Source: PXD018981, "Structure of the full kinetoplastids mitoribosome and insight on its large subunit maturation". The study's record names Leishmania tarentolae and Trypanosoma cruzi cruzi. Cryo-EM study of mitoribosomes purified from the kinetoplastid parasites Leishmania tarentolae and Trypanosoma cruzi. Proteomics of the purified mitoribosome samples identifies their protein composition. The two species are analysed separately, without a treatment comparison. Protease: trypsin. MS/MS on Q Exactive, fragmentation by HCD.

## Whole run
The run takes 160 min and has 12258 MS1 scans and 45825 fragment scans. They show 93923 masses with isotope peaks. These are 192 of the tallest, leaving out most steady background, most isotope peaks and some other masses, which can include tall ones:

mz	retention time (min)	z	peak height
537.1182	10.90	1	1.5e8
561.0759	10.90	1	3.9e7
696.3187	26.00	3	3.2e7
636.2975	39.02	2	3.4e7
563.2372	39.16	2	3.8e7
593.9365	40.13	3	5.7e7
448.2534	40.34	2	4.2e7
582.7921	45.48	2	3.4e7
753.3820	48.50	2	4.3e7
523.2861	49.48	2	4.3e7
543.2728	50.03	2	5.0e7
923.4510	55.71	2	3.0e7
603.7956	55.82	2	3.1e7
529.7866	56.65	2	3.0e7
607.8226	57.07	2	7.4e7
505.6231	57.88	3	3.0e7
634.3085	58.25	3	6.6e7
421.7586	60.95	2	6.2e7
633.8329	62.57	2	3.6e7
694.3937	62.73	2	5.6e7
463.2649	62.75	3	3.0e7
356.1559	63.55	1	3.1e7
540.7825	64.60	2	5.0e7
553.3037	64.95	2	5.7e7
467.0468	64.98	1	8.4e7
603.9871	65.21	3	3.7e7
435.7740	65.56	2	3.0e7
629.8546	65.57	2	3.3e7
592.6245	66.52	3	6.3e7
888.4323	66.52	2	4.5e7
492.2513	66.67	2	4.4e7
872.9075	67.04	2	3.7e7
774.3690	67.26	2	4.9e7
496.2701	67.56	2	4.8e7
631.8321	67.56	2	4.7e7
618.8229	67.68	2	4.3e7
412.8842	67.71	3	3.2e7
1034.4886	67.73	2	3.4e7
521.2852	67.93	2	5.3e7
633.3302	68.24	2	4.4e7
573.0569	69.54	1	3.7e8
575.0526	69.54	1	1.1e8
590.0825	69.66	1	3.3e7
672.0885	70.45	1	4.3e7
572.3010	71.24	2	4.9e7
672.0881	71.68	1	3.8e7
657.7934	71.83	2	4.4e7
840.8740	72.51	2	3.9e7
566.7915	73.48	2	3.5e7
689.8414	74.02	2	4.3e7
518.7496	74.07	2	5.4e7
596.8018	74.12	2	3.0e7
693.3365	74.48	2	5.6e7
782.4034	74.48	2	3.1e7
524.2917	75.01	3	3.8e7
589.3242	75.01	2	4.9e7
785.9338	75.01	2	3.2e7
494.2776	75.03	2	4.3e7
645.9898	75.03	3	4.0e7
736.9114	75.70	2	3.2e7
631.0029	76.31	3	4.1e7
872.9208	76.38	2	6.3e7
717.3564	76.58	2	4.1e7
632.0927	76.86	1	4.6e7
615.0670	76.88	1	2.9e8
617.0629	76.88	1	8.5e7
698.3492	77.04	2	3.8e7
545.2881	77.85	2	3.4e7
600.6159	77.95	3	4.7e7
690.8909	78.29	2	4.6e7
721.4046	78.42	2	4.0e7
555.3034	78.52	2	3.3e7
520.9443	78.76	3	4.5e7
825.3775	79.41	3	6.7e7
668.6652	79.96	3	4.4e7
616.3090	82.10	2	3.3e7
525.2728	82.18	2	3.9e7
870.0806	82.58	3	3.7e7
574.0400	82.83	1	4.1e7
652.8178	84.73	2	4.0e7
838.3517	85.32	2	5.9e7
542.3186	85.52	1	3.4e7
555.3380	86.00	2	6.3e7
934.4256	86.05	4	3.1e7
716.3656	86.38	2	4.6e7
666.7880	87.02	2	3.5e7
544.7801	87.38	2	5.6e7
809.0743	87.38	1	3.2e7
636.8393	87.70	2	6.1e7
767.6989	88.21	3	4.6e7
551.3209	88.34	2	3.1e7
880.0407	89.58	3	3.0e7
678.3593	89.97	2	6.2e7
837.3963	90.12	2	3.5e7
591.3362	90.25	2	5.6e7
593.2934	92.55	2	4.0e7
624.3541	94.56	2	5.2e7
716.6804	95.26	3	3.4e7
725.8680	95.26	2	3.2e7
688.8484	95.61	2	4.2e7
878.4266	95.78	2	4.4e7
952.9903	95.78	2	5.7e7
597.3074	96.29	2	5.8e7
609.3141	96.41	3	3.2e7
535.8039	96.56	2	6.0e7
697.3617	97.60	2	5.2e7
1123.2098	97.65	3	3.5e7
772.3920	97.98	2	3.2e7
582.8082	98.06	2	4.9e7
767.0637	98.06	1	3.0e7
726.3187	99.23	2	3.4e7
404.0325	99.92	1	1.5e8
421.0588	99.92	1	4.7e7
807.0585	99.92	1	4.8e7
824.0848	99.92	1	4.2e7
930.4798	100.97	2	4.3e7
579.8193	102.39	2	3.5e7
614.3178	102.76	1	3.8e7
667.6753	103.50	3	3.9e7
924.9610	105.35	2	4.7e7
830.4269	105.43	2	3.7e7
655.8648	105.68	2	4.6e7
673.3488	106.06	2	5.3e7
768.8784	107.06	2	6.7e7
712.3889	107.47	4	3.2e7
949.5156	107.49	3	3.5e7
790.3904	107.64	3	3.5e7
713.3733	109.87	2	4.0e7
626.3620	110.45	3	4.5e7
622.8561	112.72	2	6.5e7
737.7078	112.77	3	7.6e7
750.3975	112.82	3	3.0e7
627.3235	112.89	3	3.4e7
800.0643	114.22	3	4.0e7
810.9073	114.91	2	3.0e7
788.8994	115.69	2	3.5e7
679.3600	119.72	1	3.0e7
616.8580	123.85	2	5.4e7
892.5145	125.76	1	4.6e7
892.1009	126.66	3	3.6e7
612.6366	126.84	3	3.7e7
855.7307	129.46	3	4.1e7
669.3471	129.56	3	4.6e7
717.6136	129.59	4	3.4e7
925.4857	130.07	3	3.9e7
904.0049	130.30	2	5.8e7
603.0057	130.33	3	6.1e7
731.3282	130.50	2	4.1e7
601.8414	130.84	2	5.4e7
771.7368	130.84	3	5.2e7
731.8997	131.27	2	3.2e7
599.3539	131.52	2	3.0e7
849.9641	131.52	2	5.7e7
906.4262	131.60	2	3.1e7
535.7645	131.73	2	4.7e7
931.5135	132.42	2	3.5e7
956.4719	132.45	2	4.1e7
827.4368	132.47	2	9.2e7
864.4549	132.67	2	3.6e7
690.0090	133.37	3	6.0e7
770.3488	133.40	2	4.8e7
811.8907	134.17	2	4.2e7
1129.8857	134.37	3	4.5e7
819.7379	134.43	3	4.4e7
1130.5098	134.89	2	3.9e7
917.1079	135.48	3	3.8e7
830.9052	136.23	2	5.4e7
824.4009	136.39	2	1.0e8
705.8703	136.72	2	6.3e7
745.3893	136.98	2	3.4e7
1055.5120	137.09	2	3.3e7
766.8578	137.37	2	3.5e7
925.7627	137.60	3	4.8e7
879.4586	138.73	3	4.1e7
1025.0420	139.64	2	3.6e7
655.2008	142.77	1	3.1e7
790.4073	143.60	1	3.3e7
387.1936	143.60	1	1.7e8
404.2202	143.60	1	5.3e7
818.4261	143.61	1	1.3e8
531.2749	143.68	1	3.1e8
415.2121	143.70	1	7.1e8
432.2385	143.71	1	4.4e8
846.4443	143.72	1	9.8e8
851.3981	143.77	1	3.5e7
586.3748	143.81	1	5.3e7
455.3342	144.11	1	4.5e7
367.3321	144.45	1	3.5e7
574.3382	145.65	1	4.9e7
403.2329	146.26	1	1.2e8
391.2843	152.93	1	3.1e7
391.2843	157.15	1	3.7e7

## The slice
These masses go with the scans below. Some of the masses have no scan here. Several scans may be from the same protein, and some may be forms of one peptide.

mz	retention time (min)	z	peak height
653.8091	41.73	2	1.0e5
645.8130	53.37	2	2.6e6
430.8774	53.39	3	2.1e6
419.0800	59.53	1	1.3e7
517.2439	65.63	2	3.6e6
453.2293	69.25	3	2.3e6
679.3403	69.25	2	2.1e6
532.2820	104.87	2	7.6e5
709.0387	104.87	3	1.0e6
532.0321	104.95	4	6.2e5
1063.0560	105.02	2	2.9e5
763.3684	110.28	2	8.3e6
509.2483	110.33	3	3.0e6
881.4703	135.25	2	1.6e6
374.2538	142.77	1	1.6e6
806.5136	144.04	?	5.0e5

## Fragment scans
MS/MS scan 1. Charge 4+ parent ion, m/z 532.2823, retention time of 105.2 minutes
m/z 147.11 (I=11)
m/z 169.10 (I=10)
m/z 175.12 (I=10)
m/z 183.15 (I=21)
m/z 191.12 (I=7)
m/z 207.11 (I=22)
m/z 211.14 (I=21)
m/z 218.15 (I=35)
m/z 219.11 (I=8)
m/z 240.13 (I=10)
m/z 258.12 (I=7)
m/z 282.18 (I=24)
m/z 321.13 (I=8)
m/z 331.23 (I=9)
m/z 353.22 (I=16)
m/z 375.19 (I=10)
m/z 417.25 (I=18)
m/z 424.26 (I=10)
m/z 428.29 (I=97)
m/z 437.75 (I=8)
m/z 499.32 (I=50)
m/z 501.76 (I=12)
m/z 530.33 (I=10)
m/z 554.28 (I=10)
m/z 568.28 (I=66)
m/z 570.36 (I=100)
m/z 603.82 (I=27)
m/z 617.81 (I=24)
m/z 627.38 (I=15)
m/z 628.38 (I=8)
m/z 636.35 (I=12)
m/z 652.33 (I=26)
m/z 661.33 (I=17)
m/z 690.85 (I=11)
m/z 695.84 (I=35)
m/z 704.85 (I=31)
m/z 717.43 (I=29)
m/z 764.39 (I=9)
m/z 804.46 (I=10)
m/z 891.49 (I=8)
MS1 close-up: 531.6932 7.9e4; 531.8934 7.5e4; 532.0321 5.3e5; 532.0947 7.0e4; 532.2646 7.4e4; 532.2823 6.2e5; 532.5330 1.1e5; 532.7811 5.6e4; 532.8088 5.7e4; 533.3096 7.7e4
ID: TRGYRDIESGVSSFAAPLAK with an M+1 precursor
ID confidence: very high
Assignments:
147.11: y1
169.10: int AP
183.15: int PL-CO
191.12: int FA-CO
211.14: int PL
218.15: y2
219.11: int FA
240.13: int AAP
282.18: int APL
331.23: y3
353.22: int AAPL
375.19: b6++
428.29: y4
499.32: y5
568.28: b10++
570.36: y6
617.81: b11++
652.33: b12-H2O++
661.33: b12++
695.84: b13-H2O++
704.85: b13++
717.43: y7
804.46: y8
891.49: y9

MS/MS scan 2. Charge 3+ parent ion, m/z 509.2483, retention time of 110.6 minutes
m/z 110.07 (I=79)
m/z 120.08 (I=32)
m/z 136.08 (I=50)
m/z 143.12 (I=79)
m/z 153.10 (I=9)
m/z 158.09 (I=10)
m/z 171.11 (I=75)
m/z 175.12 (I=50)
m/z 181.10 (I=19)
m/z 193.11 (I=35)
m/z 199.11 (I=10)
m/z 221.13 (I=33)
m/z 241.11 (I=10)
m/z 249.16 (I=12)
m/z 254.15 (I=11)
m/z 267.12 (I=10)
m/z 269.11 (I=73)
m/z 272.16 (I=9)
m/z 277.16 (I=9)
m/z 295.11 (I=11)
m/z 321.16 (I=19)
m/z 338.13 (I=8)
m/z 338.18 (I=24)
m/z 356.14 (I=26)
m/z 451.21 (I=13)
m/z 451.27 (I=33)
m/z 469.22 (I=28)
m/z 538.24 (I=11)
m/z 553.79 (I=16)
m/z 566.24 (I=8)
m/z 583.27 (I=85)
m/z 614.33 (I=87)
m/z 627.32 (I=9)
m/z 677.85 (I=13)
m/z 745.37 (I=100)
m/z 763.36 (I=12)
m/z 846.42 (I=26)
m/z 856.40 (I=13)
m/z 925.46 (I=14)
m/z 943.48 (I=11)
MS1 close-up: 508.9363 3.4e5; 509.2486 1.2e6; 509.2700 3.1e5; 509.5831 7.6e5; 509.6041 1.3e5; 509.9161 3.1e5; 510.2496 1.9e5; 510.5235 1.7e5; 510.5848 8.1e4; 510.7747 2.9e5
ID: HMSLNPTMYLYR
ID confidence: very high
Assignments:
110.07: immonium H
136.08: immonium Y
158.09: y1-NH3
171.11: int PT-CO
175.12: y1
181.10: int PT-H2O
199.11: int PT
241.11: a2
249.16: int YL-CO
267.12: int MY-CO
269.11: b2
277.16: int YL
295.11: int MY
321.16: y2-NH3
338.13: b3-H2O
338.18: y2
356.14: b3
451.21: b4-H2O
451.27: y3
469.22: b4
566.24: b5-NH3
583.27: b5
614.33: y4
745.37: y5
763.36: b7-H2O
846.42: y6
925.46: y7-H2O

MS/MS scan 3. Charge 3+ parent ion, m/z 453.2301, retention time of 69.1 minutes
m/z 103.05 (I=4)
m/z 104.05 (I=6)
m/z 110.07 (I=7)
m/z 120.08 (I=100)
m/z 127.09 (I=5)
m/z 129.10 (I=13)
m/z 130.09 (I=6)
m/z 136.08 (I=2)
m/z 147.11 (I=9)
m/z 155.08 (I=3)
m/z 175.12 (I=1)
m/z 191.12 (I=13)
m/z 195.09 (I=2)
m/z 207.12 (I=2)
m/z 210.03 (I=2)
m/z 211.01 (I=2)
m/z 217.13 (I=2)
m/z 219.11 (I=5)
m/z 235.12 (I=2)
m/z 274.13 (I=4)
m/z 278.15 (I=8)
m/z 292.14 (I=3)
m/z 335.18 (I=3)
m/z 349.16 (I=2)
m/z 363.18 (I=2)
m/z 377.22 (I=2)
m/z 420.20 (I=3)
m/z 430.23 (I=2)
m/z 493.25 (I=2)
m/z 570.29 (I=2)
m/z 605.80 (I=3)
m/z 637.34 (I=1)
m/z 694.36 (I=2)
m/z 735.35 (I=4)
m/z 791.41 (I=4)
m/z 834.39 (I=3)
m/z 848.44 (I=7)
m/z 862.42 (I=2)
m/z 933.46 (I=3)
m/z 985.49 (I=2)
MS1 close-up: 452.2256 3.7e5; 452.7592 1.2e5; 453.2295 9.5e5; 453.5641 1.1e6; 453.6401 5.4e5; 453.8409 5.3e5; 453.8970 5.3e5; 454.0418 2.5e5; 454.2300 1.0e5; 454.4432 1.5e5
ID: FAGPHGPGPYVMK
ID confidence: very high
Assignments:
104.05: immonium M
110.07: immonium H
120.08: immonium F
127.09: int GP-CO
129.10: y1-H2O
130.09: y1-NH3
136.08: immonium Y
147.11: y1
155.08: int GP
191.12: a2
195.09: int HG
207.12: int PH-CO
219.11: b2
235.12: int PH
278.15: y2
292.14: int GPH
349.16: int GPHG
363.18: int AGPH
377.22: y3
493.25: y9++
570.29: y11++
605.80: y12++
637.34: y5
694.36: y6
791.41: y7
848.44: y8
985.49: y9

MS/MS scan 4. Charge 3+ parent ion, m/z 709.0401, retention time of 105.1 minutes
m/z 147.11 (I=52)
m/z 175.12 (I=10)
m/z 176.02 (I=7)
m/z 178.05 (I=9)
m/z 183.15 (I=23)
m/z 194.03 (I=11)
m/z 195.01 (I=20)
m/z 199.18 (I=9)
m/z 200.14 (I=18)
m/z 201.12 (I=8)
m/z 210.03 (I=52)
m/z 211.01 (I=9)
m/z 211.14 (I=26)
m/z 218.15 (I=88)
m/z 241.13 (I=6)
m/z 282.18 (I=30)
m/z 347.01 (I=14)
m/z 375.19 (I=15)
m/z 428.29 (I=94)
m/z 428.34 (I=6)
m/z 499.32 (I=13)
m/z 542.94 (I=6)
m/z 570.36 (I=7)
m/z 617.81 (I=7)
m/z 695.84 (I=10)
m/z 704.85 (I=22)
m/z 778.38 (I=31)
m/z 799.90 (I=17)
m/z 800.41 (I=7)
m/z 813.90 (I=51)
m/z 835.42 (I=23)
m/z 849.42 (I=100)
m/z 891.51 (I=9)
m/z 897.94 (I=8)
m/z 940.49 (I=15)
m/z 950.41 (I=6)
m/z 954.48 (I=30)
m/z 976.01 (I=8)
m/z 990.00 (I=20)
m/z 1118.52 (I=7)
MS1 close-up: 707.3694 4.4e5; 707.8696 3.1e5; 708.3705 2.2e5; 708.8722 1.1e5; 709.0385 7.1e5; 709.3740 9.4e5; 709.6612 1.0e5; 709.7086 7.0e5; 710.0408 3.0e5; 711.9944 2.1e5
ID: TRGYRDIESGVSSFAAPLAK
ID confidence: high
Assignments:
147.11: y1
183.15: int PL-CO
200.14: y2-H2O
201.12: y2-NH3
211.14: int PL
218.15: y2
241.13: b2-NH3
282.18: int APL
375.19: b6++
428.29: y4
499.32: y5
570.36: y6
617.81: b11++
695.84: b13-H2O++
704.85: b13++
778.38: b14++
813.90: b15++
849.42: b16++
897.94: b17++
954.48: b18++
990.00: b19++
1118.52: b10-NH3

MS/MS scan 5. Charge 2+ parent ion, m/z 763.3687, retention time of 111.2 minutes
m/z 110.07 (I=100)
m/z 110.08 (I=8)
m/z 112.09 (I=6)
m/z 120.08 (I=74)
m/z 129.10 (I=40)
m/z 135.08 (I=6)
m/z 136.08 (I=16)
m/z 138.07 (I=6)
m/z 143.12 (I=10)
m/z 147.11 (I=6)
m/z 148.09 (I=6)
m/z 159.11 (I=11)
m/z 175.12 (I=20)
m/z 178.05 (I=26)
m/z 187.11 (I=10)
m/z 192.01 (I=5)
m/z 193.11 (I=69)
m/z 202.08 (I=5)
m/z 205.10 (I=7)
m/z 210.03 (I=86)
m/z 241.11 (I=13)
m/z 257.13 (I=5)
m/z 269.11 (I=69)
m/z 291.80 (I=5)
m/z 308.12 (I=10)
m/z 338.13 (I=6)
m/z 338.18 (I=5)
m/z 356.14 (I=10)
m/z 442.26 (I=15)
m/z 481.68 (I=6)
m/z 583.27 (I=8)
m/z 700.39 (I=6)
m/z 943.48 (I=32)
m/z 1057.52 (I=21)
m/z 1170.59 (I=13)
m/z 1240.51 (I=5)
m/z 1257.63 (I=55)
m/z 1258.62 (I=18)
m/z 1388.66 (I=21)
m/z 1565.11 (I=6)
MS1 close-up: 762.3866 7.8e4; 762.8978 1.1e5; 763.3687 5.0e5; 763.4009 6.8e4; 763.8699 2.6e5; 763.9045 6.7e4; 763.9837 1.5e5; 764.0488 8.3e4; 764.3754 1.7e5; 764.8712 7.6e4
The same neutral mass as scan 2, in a different charge state. The peaks in common include scan 2's b2, b3, b5, y1 and y2.
ID: HMSLNPTMYLYR
ID confidence: very high
Assignments:
110.07: immonium H
112.09: immonium R-NH3
136.08: immonium Y
175.12: y1
241.11: a2
269.11: b2
338.13: b3-H2O
338.18: y2
356.14: b3
583.27: b5
943.48: y7
1057.52: y8
1170.59: y9
1257.63: y10
1388.66: y11

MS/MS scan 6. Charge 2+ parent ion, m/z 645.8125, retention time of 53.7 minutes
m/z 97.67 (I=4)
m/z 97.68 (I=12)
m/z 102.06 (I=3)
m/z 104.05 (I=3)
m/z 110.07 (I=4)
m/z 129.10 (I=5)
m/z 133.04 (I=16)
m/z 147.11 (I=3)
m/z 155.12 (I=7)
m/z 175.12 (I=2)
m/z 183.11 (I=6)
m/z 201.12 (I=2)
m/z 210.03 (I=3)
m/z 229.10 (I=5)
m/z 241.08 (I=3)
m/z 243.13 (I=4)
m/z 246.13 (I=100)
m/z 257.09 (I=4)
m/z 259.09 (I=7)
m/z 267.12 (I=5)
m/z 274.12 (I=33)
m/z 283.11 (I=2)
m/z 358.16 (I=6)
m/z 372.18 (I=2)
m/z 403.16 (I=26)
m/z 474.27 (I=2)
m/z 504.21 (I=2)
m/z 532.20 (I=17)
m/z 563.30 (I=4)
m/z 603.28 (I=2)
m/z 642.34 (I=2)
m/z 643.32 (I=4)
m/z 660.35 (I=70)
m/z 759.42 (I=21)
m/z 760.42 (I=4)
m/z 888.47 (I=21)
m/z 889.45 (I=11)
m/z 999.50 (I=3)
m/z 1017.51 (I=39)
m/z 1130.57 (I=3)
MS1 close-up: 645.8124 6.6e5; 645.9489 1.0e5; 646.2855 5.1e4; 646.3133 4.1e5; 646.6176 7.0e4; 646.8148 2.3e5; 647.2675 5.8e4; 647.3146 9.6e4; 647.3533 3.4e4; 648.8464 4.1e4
ID: C[Carbamidomethyl]LEEVPMREK
ID confidence: very high
Assignments:
102.06: immonium E
104.05: immonium M
129.10: y1-H2O
133.04: a1
147.11: y1
229.10: int PM
241.08: int EE-H2O
243.13: int LE
246.13: a2
259.09: int EE
274.12: b2
358.16: int EEV
372.18: int LEE
403.16: b3
532.20: b4
563.30: y4
642.34: y5-H2O
643.32: y5-NH3
660.35: y5
759.42: y6
888.47: y7
999.50: y8-H2O
1017.51: y8
1130.57: y9

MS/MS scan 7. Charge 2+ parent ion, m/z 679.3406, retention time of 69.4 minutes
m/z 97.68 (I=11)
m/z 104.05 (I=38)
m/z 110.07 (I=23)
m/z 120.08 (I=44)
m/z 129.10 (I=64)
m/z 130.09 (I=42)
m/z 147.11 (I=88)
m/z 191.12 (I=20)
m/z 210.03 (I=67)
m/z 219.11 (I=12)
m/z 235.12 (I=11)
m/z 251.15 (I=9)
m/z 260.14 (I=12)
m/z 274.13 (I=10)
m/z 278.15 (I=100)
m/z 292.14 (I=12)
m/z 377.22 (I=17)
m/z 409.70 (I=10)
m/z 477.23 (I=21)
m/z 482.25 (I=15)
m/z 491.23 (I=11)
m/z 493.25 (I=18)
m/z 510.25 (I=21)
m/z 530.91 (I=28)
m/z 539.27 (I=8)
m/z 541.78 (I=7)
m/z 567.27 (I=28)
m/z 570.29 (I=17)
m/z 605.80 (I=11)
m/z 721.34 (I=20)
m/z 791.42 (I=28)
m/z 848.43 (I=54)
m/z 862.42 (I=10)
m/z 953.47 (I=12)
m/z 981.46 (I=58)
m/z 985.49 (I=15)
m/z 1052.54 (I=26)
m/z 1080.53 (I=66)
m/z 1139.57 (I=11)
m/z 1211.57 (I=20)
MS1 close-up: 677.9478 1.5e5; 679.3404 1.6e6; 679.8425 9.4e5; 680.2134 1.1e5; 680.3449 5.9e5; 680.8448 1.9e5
Same neutral mass as scan 3, in a different charge state and at about the same time. The peaks in common include that scan's y2, y3, y7, y8, y9, y9++, y11++ and y12++.
ID: FAGPHGPGPYVMK
ID confidence: very high
Assignments:
104.05: immonium M
110.07: immonium H
120.08: immonium F
129.10: y1-H2O
130.09: y1-NH3
147.11: y1
191.12: a2
219.11: b2
235.12: int PH
260.14: y2-H2O
278.15: y2
292.14: int GPH
377.22: y3
409.70: b9++
482.25: a5
491.23: b10++
493.25: y9++
510.25: b5
539.27: a6
541.78: y10++
567.27: b6
570.29: y11++
605.80: y12++
721.34: b8
791.42: y7
848.43: y8
953.47: a10
981.46: b10
985.49: y9
1052.54: a11
1080.53: b11
1139.57: y11
1211.57: b12

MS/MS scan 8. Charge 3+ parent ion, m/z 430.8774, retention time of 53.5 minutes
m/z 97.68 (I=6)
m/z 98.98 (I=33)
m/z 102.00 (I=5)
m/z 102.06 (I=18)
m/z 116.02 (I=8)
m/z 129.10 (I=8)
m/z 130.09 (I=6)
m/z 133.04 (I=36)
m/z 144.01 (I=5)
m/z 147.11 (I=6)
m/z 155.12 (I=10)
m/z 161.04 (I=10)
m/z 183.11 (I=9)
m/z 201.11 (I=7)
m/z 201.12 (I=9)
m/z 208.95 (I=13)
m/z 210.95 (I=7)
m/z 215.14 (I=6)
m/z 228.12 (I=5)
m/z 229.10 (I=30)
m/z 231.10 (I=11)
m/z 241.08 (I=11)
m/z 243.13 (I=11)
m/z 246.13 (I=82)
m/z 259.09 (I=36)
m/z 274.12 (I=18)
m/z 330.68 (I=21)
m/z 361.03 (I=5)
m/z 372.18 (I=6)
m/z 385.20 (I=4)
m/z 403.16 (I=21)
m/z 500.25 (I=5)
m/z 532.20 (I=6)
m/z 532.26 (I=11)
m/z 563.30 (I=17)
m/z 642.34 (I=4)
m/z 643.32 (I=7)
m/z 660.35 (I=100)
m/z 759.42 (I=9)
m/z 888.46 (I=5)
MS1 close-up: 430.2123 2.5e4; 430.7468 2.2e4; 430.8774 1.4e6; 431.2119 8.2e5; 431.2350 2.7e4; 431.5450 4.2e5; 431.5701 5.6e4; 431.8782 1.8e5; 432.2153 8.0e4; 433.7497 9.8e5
The same neutral mass as scan 6, in a different charge state and at about the same time. The peaks in common include that scan's b2, b3, y1, y4, y5, y6 and y7.
ID: C[Carbamidomethyl]LEEVPMREK
ID confidence: very high
Assignments:
102.06: immonium E
129.10: y1-H2O
130.09: y1-NH3
133.04: a1
147.11: y1
201.11: int PM-CO
215.14: int LE-CO
229.10: int PM
231.10: int EE-CO
241.08: int EE-H2O
243.13: int LE
246.13: a2
259.09: int EE
274.12: b2
330.68: y5++
372.18: int LEE
385.20: int PMR
403.16: b3
500.25: y8-H2O++
563.30: y4
642.34: y5-H2O
643.32: y5-NH3
660.35: y5
759.42: y6
888.46: y7

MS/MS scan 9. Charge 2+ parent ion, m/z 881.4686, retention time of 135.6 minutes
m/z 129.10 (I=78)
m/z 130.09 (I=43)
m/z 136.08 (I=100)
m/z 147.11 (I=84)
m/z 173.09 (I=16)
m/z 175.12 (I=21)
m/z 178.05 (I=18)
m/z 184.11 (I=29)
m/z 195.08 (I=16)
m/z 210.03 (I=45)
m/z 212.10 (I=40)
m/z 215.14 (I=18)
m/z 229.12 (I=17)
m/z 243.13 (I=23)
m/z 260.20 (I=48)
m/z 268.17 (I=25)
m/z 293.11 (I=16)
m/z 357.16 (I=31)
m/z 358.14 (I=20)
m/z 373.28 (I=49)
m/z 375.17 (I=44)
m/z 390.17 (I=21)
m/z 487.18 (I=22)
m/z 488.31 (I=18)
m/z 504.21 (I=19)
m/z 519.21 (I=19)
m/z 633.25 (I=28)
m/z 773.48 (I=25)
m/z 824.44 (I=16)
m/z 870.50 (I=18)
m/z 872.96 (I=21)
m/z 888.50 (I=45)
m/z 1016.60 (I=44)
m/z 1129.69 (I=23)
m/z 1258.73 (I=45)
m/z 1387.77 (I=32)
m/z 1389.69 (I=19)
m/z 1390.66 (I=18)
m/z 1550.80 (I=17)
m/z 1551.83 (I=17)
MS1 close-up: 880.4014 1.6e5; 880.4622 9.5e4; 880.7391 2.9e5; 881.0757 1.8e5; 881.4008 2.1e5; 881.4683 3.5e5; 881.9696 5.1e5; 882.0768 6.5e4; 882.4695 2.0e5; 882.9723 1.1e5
ID: NPYEELKDATLDLLK
ID confidence: very high
Assignments:
129.10: y1-H2O
130.09: y1-NH3
136.08: immonium Y
147.11: y1
173.09: int AT
184.11: a2
195.08: b2-NH3
212.10: b2
215.14: int TL
229.12: int LD
243.13: int EL
260.20: y2
293.11: int YE
357.16: b3-H2O
358.14: b3-NH3
373.28: y3
375.17: b3
390.17: int PYE
487.18: b4-NH3
488.31: y4
504.21: b4
519.21: int PYEE
633.25: b5
773.48: y7
824.44: y14++
870.50: y8-H2O
872.96: prec-NH3++
888.50: y8
1016.60: y9
1129.69: y10
1258.73: y11
1387.77: y12

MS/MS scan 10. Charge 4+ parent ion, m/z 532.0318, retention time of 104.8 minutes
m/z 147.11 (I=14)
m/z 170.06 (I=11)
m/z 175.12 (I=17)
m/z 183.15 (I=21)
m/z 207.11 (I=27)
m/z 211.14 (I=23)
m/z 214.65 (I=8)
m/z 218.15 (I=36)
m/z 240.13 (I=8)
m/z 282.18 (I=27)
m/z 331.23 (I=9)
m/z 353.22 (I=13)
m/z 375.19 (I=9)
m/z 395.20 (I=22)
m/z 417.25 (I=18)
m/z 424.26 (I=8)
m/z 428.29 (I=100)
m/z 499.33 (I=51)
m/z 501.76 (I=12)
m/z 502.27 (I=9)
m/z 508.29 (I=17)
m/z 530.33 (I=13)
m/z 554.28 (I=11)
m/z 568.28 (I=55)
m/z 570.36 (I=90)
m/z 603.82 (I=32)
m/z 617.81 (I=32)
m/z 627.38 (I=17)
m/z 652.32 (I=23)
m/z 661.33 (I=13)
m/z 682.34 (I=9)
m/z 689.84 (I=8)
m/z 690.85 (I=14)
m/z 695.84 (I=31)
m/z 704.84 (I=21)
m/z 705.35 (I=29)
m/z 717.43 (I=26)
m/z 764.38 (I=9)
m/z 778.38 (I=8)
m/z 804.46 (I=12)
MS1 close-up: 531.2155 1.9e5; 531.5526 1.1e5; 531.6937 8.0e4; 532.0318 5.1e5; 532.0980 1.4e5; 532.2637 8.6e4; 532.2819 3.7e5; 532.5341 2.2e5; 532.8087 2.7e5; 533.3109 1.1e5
The same neutral mass as scan 4, in a different charge state and at about the same time. Shared peaks include scan 4's b11++, b13++, b14++, y1, y2, y4, y5 and y6.
ID: TRGYRDIESGVSSFAAPLAK
ID confidence: very high
Assignments:
147.11: y1
183.15: int PL-CO
211.14: int PL
214.65: y4++
218.15: y2
240.13: int AAP
282.18: int APL
331.23: y3
353.22: int AAPL
375.19: b6++
428.29: y4
499.33: y5
568.28: b10++
570.36: y6
617.81: b11++
652.32: b12-H2O++
661.33: b12++
695.84: b13-H2O++
704.84: b13++
705.35: b13++ 13C
717.43: y7
778.38: b14++
804.46: y8

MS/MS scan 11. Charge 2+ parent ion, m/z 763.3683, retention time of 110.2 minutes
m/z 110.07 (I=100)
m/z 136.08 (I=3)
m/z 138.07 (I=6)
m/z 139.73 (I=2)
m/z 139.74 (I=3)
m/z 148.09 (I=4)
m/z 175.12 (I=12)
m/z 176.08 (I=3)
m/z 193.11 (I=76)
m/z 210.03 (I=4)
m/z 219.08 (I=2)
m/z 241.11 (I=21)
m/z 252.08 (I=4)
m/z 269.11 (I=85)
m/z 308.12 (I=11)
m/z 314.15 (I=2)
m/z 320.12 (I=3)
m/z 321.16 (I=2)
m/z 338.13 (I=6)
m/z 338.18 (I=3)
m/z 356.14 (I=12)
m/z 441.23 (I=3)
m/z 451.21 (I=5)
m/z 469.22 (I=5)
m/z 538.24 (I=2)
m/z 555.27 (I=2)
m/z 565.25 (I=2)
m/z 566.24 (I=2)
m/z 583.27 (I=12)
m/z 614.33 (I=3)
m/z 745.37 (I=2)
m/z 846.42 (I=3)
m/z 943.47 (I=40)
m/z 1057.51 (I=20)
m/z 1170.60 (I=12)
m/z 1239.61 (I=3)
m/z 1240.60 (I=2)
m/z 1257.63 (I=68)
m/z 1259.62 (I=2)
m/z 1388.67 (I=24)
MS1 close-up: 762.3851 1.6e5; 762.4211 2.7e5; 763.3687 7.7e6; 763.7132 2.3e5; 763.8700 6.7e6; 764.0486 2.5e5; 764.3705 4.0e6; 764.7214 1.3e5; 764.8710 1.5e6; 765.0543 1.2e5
The same precursor as scan 5. The peaks in common include that scan's b5, y1, y2, y7, y8, y9, y10 and y11.
ID: HMSLNPTMYLYR
ID confidence: very high
Assignments:
110.07: immonium H
136.08: immonium Y
175.12: y1
219.08: int MS
241.11: a2
269.11: b2
321.16: y2-NH3
338.13: b3-H2O
338.18: y2
356.14: b3
441.23: a4
451.21: b4-H2O
469.22: b4
538.24: b9++
555.27: a5
565.25: b5-H2O
566.24: b5-NH3
583.27: b5
614.33: y4
745.37: y5
846.42: y6
943.47: y7
1057.51: y8
1170.60: y9
1239.61: y10-H2O
1240.60: y10-NH3
1257.63: y10
1388.67: y11

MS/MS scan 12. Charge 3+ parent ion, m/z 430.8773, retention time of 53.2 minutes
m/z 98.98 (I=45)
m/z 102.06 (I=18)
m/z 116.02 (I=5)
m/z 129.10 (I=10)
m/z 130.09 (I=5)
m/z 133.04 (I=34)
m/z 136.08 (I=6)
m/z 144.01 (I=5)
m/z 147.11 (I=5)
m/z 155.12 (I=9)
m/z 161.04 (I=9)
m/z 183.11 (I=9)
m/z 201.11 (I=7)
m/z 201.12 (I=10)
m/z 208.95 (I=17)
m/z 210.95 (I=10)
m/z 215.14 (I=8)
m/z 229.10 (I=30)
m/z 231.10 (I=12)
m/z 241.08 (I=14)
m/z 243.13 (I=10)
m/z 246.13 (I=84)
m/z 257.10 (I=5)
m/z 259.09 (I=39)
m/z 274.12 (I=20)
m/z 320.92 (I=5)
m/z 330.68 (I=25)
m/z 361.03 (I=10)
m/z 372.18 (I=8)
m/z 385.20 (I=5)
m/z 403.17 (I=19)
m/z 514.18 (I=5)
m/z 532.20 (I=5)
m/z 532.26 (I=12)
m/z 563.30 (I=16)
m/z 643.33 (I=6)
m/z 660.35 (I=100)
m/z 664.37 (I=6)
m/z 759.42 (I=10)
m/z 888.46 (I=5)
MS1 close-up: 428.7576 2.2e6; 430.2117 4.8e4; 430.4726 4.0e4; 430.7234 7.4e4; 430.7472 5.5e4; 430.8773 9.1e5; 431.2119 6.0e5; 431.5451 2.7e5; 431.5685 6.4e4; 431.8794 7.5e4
Same precursor as scan 8 and at about the same time. The peaks in common include that scan's b2, b3, y1, y4, y5, y5++, y6 and y7.
ID: C[Carbamidomethyl]LEEVPMREK
ID confidence: very high
Assignments:
102.06: immonium E
129.10: y1-H2O
130.09: y1-NH3
133.04: a1
147.11: y1
201.11: int PM-CO
215.14: int LE-CO
229.10: int PM
231.10: int EE-CO
241.08: int EE-H2O
243.13: int LE
246.13: a2
259.09: int EE
274.12: b2
330.68: y5++
372.18: int LEE
385.20: int PMR
403.17: b3
563.30: y4
643.33: y5-NH3
660.35: y5
759.42: y6
888.46: y7

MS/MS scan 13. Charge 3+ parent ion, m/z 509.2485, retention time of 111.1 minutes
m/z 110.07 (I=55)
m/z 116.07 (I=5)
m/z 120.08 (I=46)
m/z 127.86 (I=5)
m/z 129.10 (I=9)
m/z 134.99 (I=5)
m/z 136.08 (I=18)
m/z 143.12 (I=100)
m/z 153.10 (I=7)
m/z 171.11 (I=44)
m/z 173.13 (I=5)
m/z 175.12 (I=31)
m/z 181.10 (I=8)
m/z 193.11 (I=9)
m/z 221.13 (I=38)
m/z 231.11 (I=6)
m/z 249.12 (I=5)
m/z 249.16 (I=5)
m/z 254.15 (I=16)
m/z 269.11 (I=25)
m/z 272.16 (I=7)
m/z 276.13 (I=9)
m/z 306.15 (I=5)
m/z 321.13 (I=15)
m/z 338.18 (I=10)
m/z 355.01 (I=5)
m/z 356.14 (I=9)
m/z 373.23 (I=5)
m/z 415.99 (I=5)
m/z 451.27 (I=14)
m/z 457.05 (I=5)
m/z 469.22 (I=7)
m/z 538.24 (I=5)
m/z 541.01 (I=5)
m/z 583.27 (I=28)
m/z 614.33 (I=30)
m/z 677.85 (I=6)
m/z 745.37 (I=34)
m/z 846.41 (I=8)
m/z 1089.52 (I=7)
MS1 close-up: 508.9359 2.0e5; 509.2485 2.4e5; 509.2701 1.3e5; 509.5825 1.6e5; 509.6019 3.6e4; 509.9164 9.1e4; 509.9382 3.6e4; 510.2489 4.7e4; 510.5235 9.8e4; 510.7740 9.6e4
The same precursor as scan 2 and at about the same time. Shared peaks include scan 2's b4, b5, y1, y2, y3, y4, y5 and y6.
ID: HMSLNPTMYLYR
ID confidence: very high
Assignments:
110.07: immonium H
136.08: immonium Y
175.12: y1
269.11: b2
338.18: y2
356.14: b3
451.27: y3
469.22: b4
538.24: b9++
583.27: b5
614.33: y4
745.37: y5
846.41: y6

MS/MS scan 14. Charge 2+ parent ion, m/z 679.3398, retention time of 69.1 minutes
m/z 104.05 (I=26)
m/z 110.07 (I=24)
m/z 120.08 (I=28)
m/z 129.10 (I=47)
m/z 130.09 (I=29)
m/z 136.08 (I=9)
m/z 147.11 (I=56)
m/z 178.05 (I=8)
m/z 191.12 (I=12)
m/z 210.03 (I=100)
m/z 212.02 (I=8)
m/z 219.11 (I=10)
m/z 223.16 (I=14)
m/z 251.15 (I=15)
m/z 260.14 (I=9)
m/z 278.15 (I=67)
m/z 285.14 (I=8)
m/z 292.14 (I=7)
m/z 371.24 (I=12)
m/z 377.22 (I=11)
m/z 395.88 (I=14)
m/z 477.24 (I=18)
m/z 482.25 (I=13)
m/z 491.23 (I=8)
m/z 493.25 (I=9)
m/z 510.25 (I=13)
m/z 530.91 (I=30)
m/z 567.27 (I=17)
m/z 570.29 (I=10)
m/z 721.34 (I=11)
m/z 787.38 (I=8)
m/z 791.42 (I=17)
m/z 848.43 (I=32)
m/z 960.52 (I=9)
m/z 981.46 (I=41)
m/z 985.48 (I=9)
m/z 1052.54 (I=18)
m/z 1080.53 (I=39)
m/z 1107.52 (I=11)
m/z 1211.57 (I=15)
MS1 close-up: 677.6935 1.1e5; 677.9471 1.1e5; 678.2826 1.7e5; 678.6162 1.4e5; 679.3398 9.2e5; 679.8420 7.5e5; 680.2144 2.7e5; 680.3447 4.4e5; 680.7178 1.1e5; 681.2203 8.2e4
Same precursor as scan 7 and at about the same time. Shared peaks include scan 7's b12, y1, y2, y3, y7, y8, y9++ and y11++.
ID: FAGPHGPGPYVMK
ID confidence: very high
Assignments:
104.05: immonium M
110.07: immonium H
120.08: immonium F
129.10: y1-H2O
130.09: y1-NH3
136.08: immonium Y
147.11: y1
191.12: a2
219.11: b2
260.14: y2-H2O
278.15: y2
292.14: int GPH
377.22: y3
482.25: a5
491.23: b10++
493.25: y9++
510.25: b5
567.27: b6
570.29: y11++
721.34: b8
791.42: y7
848.43: y8
981.46: b10
1052.54: a11
1080.53: b11
1211.57: b12

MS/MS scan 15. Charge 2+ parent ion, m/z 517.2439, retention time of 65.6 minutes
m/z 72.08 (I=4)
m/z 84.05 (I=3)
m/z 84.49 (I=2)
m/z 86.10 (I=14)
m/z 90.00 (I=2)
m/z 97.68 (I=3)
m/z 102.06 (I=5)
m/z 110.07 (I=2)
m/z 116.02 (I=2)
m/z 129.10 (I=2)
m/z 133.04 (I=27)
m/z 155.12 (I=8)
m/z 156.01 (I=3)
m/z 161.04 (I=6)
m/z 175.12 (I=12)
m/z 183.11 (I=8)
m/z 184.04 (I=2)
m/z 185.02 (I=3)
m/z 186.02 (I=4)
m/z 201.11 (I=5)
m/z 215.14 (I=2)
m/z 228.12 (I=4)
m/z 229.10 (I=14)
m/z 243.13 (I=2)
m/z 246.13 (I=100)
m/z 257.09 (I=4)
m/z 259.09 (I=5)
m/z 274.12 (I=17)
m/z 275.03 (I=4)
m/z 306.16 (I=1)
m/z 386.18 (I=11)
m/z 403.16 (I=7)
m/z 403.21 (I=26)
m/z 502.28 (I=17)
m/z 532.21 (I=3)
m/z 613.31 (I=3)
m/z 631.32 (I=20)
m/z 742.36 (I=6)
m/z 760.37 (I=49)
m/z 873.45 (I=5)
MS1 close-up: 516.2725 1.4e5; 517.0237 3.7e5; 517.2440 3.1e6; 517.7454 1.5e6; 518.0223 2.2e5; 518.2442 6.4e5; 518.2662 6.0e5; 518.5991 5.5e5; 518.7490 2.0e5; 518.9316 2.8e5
Relative to scan 12, the neutral mass is about 257.14 Da lighter. The peaks in common include scan 12's b2 and b3. Shifted by that mass: that scan's y4 to 306.16 (y2 here), y5 to 403.21 (y3 here), y6 to 502.28 (y4 here), y7 to 631.32 (y5 here).
ID: C[Carbamidomethyl]LEEVPMR
ID confidence: very high
Assignments:
72.08: immonium V
84.05: immonium E-H2O
86.10: immonium L/I
102.06: immonium E
133.04: a1
175.12: y1
201.11: int PM-CO
229.10: int PM
243.13: y4-NH3++
246.13: a2
259.09: int EE
274.12: b2
306.16: y2
386.18: y3-NH3
403.16: b3
403.21: y3
502.28: y4
532.21: b4
613.31: y5-H2O
631.32: y5
742.36: y6-H2O
760.37: y6
873.45: y7

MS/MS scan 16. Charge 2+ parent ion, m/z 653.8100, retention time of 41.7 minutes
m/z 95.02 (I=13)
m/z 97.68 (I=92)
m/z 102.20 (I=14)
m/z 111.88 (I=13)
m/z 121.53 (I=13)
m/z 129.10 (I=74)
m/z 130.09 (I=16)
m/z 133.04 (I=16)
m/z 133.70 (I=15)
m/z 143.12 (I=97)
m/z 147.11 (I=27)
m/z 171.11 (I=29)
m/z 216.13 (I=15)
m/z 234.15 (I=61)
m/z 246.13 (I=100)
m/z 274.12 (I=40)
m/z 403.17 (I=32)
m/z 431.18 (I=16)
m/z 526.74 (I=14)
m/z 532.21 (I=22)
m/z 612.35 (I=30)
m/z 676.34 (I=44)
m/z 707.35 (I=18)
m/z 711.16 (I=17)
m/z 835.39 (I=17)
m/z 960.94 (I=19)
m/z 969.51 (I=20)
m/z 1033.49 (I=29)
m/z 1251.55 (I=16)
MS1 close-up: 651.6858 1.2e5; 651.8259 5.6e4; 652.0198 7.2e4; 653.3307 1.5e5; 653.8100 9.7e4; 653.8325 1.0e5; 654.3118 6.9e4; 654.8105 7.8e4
Compared with scan 6, this peptide measures about 15.99 Da heavier. Shared peaks include that scan's b2, b3, b4 and y1. Moved by the same mass: that scan's y5 to 676.34, y8 to 1033.49.
ID: C[Carbamidomethyl]LEEVPM[Oxidation]REK
ID confidence: very high
Assignments:
129.10: y1-H2O
130.09: y1-NH3
133.04: a1
147.11: y1
246.13: a2
274.12: b2
403.17: b3
532.21: b4
612.35: y5-CH4SO
676.34: y5
1033.49: y8

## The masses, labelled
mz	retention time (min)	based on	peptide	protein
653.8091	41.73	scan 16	C[Carbamidomethyl]LEEVPM[Oxidation]REK	Uncharacterized protein (A0A640KHV4)
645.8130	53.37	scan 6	C[Carbamidomethyl]LEEVPMREK	Uncharacterized protein (A0A640KHV4)
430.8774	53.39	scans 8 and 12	C[Carbamidomethyl]LEEVPMREK	Uncharacterized protein (A0A640KHV4)
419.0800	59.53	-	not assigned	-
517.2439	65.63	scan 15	C[Carbamidomethyl]LEEVPMR	Uncharacterized protein (A0A640KHV4)
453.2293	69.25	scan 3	FAGPHGPGPYVMK	Uncharacterized protein (A0A640KHV4)
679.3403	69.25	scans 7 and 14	FAGPHGPGPYVMK	Uncharacterized protein (A0A640KHV4)
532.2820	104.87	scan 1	TRGYRDIESGVSSFAAPLAK with an M+1 precursor	Uncharacterized protein (A0A640KHV4)
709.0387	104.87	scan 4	TRGYRDIESGVSSFAAPLAK	Uncharacterized protein (A0A640KHV4)
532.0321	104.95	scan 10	TRGYRDIESGVSSFAAPLAK	Uncharacterized protein (A0A640KHV4)
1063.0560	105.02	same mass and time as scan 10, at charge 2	TRGYRDIESGVSSFAAPLAK	Uncharacterized protein (A0A640KHV4)
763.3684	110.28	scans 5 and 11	HMSLNPTMYLYR	Uncharacterized protein (A0A640KHV4)
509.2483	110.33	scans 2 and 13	HMSLNPTMYLYR	Uncharacterized protein (A0A640KHV4)
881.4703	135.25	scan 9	NPYEELKDATLDLLK	Uncharacterized protein (A0A640KHV4)
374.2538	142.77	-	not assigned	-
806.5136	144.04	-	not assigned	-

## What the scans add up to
- Scans 1, 2, 3, 4, 5, 6, 7, 8, 9, 10, 11, 12, 13, 14, 15 and 16: 6 peptides of Uncharacterized protein (LtaPh_2214500, A0A640KHV4). These scans cover residues 25-49 and 93-137 of its 445 residues.